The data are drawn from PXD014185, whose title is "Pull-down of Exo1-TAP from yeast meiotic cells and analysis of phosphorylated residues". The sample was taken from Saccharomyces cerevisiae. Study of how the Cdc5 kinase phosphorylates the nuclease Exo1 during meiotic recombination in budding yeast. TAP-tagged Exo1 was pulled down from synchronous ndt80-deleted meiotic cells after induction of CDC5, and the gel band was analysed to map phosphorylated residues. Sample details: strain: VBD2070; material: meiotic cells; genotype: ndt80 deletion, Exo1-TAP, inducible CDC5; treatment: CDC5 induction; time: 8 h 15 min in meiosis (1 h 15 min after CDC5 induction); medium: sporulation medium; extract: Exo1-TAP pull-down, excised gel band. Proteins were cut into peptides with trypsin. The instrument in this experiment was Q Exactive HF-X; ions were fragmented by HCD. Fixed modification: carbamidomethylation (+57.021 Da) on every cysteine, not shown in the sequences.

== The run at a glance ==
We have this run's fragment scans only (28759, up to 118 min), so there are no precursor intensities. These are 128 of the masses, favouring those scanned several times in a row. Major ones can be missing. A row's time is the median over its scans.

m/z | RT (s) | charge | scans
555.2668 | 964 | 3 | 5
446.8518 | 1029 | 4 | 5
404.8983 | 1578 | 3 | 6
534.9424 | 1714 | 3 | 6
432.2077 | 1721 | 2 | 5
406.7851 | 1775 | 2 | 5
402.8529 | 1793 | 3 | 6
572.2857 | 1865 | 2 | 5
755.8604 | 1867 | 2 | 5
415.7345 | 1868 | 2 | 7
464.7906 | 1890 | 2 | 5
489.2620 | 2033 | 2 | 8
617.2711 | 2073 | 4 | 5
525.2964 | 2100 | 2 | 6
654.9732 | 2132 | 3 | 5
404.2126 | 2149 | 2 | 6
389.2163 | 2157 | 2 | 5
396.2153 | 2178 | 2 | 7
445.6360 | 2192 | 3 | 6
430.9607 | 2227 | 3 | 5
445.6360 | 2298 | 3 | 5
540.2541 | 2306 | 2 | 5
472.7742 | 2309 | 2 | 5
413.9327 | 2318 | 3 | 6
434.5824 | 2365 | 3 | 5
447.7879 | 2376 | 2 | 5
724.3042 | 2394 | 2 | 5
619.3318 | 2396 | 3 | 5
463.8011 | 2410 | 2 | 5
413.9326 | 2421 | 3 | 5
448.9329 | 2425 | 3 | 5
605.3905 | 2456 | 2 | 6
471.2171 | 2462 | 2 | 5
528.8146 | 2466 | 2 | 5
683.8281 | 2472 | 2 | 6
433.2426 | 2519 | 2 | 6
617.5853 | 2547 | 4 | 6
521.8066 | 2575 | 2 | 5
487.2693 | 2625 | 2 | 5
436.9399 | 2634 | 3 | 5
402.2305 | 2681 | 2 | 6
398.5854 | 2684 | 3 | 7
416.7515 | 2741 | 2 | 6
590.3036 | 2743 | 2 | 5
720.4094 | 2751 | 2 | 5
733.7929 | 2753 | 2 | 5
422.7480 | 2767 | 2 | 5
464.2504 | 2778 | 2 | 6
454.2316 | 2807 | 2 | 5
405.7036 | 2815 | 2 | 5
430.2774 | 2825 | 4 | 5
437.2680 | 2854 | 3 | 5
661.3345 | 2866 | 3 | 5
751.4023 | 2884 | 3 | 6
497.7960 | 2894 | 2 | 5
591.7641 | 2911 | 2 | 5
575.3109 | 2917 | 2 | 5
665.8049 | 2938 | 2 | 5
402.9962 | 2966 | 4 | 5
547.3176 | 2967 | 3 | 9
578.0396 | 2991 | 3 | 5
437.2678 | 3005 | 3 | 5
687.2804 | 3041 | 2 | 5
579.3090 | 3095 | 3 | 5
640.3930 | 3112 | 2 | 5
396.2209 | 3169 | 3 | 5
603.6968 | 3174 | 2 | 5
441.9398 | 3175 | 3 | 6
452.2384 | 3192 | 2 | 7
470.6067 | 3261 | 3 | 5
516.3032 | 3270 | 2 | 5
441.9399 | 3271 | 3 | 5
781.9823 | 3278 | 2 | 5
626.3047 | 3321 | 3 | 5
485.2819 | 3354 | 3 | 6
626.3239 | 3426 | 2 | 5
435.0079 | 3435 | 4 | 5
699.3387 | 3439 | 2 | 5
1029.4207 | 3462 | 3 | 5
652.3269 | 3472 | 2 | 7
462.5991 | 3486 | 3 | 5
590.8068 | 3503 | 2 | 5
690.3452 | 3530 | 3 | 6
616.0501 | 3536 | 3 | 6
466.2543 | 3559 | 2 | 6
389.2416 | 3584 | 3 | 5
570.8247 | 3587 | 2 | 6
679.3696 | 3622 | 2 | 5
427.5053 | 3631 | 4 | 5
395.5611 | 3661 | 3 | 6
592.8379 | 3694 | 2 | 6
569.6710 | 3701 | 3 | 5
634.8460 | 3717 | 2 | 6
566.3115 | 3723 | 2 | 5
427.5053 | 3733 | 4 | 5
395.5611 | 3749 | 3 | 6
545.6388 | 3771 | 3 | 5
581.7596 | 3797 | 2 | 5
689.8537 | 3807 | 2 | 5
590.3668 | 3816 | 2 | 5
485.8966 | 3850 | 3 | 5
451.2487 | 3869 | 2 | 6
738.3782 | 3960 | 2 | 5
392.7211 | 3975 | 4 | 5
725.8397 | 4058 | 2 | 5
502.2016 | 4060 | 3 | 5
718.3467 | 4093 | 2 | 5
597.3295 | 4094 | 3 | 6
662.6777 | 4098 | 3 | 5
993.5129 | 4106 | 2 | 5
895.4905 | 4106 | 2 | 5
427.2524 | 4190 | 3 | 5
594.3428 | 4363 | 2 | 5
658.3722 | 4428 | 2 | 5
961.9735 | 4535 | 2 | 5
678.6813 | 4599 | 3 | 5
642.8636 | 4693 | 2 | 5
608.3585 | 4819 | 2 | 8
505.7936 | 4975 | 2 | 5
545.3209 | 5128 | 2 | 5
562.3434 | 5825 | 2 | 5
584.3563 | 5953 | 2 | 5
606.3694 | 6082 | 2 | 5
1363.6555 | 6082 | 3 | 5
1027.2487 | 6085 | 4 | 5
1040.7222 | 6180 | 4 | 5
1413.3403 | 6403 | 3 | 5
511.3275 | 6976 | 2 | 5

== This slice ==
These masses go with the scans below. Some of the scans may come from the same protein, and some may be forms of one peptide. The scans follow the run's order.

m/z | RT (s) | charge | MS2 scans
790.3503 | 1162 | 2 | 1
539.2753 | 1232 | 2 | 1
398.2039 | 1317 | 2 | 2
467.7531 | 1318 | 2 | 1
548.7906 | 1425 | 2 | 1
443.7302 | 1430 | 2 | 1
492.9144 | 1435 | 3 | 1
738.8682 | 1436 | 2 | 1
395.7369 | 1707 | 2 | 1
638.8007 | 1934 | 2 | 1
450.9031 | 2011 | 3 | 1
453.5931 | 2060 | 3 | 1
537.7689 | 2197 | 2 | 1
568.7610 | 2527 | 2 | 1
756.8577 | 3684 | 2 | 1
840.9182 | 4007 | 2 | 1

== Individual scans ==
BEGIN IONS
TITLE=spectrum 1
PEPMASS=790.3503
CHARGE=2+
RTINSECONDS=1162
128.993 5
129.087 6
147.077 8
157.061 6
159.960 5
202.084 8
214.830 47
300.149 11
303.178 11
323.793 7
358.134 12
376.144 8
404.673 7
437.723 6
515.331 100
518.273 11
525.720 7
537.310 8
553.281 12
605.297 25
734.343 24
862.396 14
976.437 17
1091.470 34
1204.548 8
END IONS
Peptide: SSNSLDNQESSQQR
Reliability: near certain
From: Structure-specific endonuclease subunit SLX4 (SLX4, Q12098)
Peaks accounted for: y2 (303.178) | y4 (518.273) | y5 (605.297) | y6 (734.343) | y7 (862.396) | y8 (976.437) | y9 (1091.470) | y10 (1204.548) | b4 (376.144) | b2-H2O (157.061) | b4-H2O (358.134) | a2 (147.077)

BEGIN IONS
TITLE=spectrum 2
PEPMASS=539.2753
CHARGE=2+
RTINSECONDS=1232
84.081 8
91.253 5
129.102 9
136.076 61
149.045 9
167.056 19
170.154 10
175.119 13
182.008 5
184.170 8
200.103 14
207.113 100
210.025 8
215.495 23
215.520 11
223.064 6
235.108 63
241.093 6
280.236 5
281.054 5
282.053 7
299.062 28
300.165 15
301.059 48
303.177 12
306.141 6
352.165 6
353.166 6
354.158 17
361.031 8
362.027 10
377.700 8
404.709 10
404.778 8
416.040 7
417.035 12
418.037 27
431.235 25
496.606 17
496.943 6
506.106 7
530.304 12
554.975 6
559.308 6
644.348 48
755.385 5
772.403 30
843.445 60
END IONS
Peptide: AYAQNVQQR
Reliability: near certain
From: Isocitrate lyase (ICL1, P28240)
Peaks accounted for: y1 (175.119) | y2 (303.177) | y3 (431.235) | y4 (530.304) | y5 (644.348) | y6 (772.403) | y7 (843.445) | b2 (235.108) | b3 (306.141) | y6-NH3 (755.385) | a2 (207.113) | int(AQ) (200.103) | Y immonium (136.076)

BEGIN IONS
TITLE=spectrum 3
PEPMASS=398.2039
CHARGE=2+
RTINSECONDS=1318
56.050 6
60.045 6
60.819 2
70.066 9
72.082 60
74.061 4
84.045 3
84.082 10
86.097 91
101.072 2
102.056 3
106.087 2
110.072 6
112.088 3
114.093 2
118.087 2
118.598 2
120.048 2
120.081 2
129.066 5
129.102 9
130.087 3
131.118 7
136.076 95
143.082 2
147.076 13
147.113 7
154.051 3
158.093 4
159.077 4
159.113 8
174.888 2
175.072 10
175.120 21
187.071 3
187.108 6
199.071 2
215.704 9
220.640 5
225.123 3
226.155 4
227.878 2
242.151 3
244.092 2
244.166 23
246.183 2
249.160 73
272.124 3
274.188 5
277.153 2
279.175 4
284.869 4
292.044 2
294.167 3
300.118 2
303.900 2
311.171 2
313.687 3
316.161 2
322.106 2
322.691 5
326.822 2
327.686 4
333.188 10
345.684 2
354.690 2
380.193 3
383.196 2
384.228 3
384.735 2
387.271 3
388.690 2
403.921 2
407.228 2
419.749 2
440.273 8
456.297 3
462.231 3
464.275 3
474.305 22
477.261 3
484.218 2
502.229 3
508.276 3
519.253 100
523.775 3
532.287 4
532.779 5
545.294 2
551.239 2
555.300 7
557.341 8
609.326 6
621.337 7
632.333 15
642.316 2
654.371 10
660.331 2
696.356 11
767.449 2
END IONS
Peptide: none found

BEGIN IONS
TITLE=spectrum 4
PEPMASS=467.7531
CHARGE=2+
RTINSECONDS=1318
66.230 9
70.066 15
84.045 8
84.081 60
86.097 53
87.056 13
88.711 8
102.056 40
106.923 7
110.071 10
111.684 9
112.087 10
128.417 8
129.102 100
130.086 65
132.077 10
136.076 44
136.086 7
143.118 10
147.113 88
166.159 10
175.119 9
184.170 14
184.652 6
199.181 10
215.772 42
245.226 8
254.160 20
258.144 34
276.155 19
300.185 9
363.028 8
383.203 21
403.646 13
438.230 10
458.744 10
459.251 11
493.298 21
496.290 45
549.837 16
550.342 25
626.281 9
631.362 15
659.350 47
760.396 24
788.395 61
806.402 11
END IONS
Peptide: RPELYEK
Reliability: very likely
From: Ribosome biogenesis ATPase RIX7 (RIX7, Q07844)
Peaks accounted for: y1 (147.113) | y2 (276.155) | b2 (254.160) | b3 (383.203) | b4 (496.290) | b5 (659.350) | b6 (788.395) | y1-H2O (129.102) | y1-NH3 (130.086) | y2-H2O (258.144) | a6 (760.396) | precursor-H2O^2 (458.744) | P immonium (70.066) | E-H2O immonium (84.045) | K-NH3 immonium (84.081) | L/I immonium (86.097) | E immonium (102.056) | R-NH3 immonium (112.087) | Y immonium (136.076)

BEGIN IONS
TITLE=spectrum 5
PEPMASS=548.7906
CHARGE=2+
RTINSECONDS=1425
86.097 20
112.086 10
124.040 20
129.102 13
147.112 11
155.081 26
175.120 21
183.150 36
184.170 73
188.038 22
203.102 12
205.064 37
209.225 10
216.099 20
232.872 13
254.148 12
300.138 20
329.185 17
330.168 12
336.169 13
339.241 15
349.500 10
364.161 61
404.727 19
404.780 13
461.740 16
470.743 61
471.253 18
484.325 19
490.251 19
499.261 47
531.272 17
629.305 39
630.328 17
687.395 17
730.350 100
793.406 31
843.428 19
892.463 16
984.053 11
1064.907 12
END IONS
Peptide: VGPLTETSHR
Reliability: near certain
From: Isocitrate lyase (ICL1, P28240)
Peaks accounted for: y1 (175.120) | y5 (629.305) | y6 (730.350) | y7 (843.428) | y8^2 (470.743) | y9^2 (499.261) | b3 (254.148) | b9^2 (461.740) | y9-H2O^2 (490.251) | a2 (129.102) | L/I immonium (86.097) | R-NH3 immonium (112.086)

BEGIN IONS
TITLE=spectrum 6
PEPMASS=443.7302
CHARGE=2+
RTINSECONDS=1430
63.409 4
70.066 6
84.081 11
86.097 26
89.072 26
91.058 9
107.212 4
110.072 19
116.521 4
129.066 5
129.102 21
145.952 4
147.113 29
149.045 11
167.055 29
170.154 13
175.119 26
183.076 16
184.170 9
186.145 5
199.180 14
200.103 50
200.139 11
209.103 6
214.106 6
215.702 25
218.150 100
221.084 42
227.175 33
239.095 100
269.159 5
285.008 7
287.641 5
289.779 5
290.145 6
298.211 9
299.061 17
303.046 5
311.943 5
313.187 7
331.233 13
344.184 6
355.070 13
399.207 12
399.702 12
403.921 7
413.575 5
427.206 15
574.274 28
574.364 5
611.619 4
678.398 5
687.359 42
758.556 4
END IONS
Peptide: AQLFHDR
Reliability: near certain
From: Isocitrate lyase (ICL1, P28240)
Peaks accounted for: y1 (175.119) | y2 (290.145) | y3 (427.206) | y4 (574.274) | y4^2 (287.641) | y5 (687.359) | y5^2 (344.184) | b2 (200.103) | b3 (313.187) | y6-H2O^2 (399.207) | y6-NH3^2 (399.702) | b2-NH3 (183.076) | L/I immonium (86.097) | H immonium (110.072)

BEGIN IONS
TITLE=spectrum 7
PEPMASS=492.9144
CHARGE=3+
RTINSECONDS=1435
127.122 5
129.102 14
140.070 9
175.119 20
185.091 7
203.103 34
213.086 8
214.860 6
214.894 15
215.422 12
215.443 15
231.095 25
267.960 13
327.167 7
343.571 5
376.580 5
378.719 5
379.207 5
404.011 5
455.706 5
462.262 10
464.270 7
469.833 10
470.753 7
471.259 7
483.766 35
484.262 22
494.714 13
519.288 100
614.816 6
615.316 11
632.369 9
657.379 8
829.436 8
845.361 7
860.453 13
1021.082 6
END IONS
Peptide: TEEEKNNIGSSIR
Reliability: near certain
From: Structure-specific endonuclease subunit SLX4 (SLX4, Q12098)
Peaks accounted for: y1 (175.119) | y4 (462.262) | y5 (519.288) | y6 (632.369) | y8 (860.453) | b2 (231.095) | b7 (845.361) | y11-H2O^2 (614.816) | y11-NH3^2 (615.316) | b2-H2O (213.086) | a2 (203.103)

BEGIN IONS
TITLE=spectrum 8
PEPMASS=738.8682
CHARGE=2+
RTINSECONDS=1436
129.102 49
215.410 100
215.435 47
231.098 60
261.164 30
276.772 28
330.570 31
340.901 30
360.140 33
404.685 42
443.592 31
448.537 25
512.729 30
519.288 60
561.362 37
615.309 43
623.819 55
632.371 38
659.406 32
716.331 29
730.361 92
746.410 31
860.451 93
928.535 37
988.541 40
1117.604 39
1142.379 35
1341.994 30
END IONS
Same neutral mass as scan 7, in a different charge state and at about the same time. Recurring here: scan 7's b2, y5, y6 and y8.
Peptide: TEEEKNNIGSSIR
Reliability: near certain
From: Structure-specific endonuclease subunit SLX4 (SLX4, Q12098)
Peaks accounted for: y5 (519.288) | y6 (632.371) | y7 (746.410) | y8 (860.451) | y9 (988.541) | y10 (1117.604) | y11^2 (623.819) | b2 (231.098) | b3 (360.140) | y11-NH3^2 (615.309) | precursor-NH3^2 (730.361)

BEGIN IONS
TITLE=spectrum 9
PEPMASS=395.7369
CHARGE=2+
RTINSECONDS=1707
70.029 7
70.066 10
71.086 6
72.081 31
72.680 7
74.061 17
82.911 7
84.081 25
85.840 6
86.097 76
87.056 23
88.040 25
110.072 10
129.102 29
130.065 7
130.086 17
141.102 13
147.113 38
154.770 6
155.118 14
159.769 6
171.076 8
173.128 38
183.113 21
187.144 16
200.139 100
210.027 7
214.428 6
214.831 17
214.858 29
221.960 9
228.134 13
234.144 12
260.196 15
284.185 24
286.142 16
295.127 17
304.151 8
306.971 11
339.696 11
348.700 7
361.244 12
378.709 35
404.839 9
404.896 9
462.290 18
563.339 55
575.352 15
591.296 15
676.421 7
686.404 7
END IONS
Peptide: NLTTTLK
Reliability: very likely
From: Structure-specific endonuclease subunit SLX4 (SLX4, Q12098)
Peaks accounted for: y1 (147.113) | y2 (260.196) | y3 (361.244) | y4 (462.290) | y5 (563.339) | y6 (676.421) | b2 (228.134) | y1-H2O (129.102) | y1-NH3 (130.086) | a1 (87.056) | a2 (200.139) | int(TTT-H2O) (286.142) | int(TTT) (304.151) | T immonium (74.061) | K-NH3 immonium (84.081) | L/I immonium (86.097)

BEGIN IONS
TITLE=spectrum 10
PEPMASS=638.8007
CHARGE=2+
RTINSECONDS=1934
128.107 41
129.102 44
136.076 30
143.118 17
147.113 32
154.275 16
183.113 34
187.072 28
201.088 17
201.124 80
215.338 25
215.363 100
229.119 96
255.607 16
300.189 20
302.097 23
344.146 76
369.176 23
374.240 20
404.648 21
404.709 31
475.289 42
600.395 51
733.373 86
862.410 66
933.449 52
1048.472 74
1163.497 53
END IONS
Peptide: LDDAEEETNLK
Reliability: near certain
From: Structure-specific endonuclease subunit SLX4 (SLX4, Q12098)
Peaks accounted for: y1 (147.113) | y3 (374.240) | y4 (475.289) | y6 (733.373) | y7 (862.410) | y8 (933.449) | y9 (1048.472) | y10 (1163.497) | b2 (229.119) | b3 (344.146) | y1-H2O (129.102) | a2 (201.124) | int(DA) (187.072) | int(AE) (201.088) | int(DDA) (302.097)

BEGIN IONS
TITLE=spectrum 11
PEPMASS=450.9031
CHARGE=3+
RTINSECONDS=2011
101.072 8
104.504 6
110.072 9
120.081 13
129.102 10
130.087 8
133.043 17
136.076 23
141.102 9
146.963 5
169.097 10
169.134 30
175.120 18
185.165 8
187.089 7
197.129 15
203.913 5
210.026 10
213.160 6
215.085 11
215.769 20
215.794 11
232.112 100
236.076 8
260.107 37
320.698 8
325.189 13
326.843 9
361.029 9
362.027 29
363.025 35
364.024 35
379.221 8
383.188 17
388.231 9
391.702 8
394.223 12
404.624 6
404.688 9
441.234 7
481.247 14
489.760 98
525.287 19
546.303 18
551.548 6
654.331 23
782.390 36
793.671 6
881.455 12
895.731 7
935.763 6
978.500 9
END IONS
Peptide: CVIPVQEHVNR
Reliability: near certain
From: Isocitrate lyase (ICL1, P28240)
Peaks accounted for: y1 (175.120) | y3 (388.231) | y4 (525.287) | y5 (654.331) | y6 (782.390) | y6^2 (391.702) | y7 (881.455) | y7^2 (441.234) | y8 (978.500) | y8^2 (489.760) | y8^3 (326.843) | y9^2 (546.303) | b2 (260.107) | y6-NH3^2 (383.188) | y8-NH3^2 (481.247) | a1 (133.043) | a2 (232.112) | int(PV-CO) (169.134) | int(VI-CO) (185.165) | int(PV) (197.129) | int(VI) (213.160) | int(PVQ) (325.189) | Q immonium (101.072) | H immonium (110.072)

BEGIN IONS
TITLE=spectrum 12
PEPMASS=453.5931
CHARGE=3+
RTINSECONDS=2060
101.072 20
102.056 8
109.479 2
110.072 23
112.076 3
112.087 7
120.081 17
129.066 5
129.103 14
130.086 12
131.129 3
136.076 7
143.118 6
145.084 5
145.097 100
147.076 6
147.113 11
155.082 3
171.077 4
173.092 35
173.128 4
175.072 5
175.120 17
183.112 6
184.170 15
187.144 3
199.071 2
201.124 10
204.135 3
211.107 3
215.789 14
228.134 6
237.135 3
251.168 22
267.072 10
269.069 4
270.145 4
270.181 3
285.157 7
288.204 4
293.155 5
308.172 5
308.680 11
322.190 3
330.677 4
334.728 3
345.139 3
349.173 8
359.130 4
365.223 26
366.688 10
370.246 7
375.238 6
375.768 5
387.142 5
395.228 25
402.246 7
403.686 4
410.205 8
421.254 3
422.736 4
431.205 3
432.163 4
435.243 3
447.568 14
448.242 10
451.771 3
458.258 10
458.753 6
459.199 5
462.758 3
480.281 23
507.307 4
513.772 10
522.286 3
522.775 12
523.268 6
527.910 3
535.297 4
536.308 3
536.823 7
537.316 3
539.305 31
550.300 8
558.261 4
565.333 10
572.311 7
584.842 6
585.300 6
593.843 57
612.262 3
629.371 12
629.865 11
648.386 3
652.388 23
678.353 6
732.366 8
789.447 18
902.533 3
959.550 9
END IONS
Peptide: TAGGIGLHIHNIR
Reliability: near certain
From: Ribonucleoside-diphosphate reductase large chain 1 (RNR1, P21524)
Peaks accounted for: y1 (175.120) | y2 (288.204) | y3 (402.246) | y4 (539.305) | y5 (652.388) | y6 (789.447) | y6^2 (395.228) | y7 (902.533) | y7^2 (451.771) | y8 (959.550) | y8^2 (480.281) | y9^2 (536.823) | y10^2 (565.333) | y11^2 (593.843) | b2 (173.092) | b2-H2O (155.082) | a2 (145.097) | int(AG-CO) (101.072) | int(AG) (129.066) | int(NI) (228.134) | int(GGIG) (285.157) | int(GLH) (308.172) | int(IGLH) (421.254) | H immonium (110.072) | R-NH3 immonium (112.087)

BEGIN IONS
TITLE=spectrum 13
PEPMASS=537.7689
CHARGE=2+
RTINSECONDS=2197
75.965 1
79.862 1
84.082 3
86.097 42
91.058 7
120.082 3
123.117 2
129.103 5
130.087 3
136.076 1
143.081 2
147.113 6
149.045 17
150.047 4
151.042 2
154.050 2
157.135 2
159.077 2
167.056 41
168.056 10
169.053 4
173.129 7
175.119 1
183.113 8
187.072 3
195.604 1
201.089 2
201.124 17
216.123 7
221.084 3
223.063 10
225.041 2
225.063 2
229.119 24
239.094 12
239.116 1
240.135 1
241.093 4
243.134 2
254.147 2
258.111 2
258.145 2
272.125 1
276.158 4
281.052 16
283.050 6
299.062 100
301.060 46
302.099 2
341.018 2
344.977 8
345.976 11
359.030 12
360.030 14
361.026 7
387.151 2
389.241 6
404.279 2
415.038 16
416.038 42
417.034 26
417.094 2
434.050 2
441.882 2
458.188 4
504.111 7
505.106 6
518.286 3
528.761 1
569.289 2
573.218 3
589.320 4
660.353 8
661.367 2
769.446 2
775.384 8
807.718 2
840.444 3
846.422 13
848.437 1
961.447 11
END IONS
Peptide: LDADAAEIEK
Reliability: near certain
From: Isocitrate lyase (ICL1, P28240)
Peaks accounted for: y1 (147.113) | y2 (276.158) | y3 (389.241) | y4 (518.286) | y5 (589.320) | y6 (660.353) | y7 (775.384) | y8 (846.422) | y9 (961.447) | b2 (229.119) | y1-H2O (129.103) | y1-NH3 (130.087) | y2-H2O (258.145) | a2 (201.124) | precursor-H2O^2 (528.761) | int(ADA) (258.111) | int(AAE) (272.125) | int(DAD) (302.099) | int(DAAE) (387.151) | K-NH3 immonium (84.082) | L/I immonium (86.097)

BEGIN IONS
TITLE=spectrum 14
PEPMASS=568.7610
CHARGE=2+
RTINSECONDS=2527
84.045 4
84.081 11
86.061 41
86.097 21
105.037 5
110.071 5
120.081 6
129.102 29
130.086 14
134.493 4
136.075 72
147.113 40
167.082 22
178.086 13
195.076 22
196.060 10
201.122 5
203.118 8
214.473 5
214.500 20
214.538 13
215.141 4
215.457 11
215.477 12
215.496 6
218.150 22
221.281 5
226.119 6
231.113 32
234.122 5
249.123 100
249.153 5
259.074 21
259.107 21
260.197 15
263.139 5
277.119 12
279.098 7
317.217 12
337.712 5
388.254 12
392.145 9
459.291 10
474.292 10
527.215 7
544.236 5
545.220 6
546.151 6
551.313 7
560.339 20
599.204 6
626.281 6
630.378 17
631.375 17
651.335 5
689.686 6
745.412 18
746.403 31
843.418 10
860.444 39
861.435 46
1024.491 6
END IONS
Peptide: EM[Oxidation]DDGVDVLK
Reliability: near certain
From: Isocitrate lyase (ICL1, P28240)
Peaks accounted for: y1 (147.113) | y2 (260.197) | y4 (474.292) | y6 (630.378) | y7 (745.412) | y8 (860.444) | y1-H2O (129.102) | y1-NH3 (130.086) | y8-NH3 (843.418) | b2-H2O (259.074) | b5-H2O (546.151) | E-H2O immonium (84.045) | K-NH3 immonium (84.081) | L/I immonium (86.097)

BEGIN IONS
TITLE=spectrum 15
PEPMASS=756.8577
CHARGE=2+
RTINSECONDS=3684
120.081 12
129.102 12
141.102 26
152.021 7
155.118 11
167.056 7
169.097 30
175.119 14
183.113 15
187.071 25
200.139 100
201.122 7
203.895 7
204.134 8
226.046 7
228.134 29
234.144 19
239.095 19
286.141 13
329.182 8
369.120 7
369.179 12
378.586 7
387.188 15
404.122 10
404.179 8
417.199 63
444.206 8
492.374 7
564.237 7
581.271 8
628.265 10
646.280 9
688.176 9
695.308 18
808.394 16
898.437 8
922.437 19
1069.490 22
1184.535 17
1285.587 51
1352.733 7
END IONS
Peptide: NITDFNINNYER
Reliability: near certain
From: Structure-specific endonuclease subunit SLX4 (SLX4, Q12098)
Peaks accounted for: y1 (175.119) | y4 (581.271) | y5 (695.308) | y6 (808.394) | y7 (922.437) | y9 (1184.535) | y10 (1285.587) | b2 (228.134) | b3 (329.182) | b4 (444.206) | y4-NH3 (564.237) | a2 (200.139) | F immonium (120.081)

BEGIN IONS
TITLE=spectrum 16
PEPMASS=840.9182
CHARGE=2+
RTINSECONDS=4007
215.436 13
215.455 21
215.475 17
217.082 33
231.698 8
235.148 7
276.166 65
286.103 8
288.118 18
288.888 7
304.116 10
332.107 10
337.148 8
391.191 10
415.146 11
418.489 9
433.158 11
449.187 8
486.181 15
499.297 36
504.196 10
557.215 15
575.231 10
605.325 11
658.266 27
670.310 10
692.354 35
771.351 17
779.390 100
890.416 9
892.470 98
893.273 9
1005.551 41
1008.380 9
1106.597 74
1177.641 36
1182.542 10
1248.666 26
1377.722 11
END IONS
Peptide: TDSEAATLISSTIDTR
Reliability: near certain
From: Isocitrate lyase (ICL1, P28240)
Peaks accounted for: y2 (276.166) | y3 (391.191) | y5 (605.325) | y6 (692.354) | y7 (779.390) | y8 (892.470) | y9 (1005.551) | y10 (1106.597) | y11 (1177.641) | y12 (1248.666) | y13 (1377.722) | b2 (217.082) | b3 (304.116) | b4 (433.158) | b5 (504.196) | b6 (575.231) | b3-H2O (286.103) | b4-H2O (415.146) | b5-H2O (486.181) | b6-H2O (557.215) | b7-H2O (658.266) | b8-H2O (771.351) | int(SEA) (288.118) | int(DSE) (332.107)

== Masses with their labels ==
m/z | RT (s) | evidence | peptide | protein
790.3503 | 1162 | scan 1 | SSNSLDNQESSQQR | SLX4
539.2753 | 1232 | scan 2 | AYAQNVQQR | ICL1
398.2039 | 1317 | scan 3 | unknown | -
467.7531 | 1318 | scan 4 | RPELYEK | RIX7
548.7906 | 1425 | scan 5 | VGPLTETSHR | ICL1
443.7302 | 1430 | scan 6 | AQLFHDR | ICL1
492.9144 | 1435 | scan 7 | TEEEKNNIGSSIR | SLX4
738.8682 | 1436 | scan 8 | TEEEKNNIGSSIR | SLX4
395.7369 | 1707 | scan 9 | NLTTTLK | SLX4
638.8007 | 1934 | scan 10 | LDDAEEETNLK | SLX4
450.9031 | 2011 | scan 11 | CVIPVQEHVNR | ICL1
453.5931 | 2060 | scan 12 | TAGGIGLHIHNIR | RNR1
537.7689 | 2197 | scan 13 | LDADAAEIEK | ICL1
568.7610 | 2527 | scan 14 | EM[Oxidation]DDGVDVLK | ICL1
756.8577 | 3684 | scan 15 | NITDFNINNYER | SLX4
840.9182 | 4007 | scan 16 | TDSEAATLISSTIDTR | ICL1

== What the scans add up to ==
- Scans 1, 7, 8, 9, 10 and 15: 5 peptides of Structure-specific endonuclease subunit SLX4 (SLX4, Q12098). These scans cover residues 119-129, 183-194, 279-292 and 520-539 of its 748 residues.
- Scans 2, 5, 6, 11, 13, 14 and 16: 7 peptides of Isocitrate lyase (ICL1, P28240). These scans cover residues 19-28, 142-148, 224-234, 255-270, 346-355 and 496-514 of its 557 residues.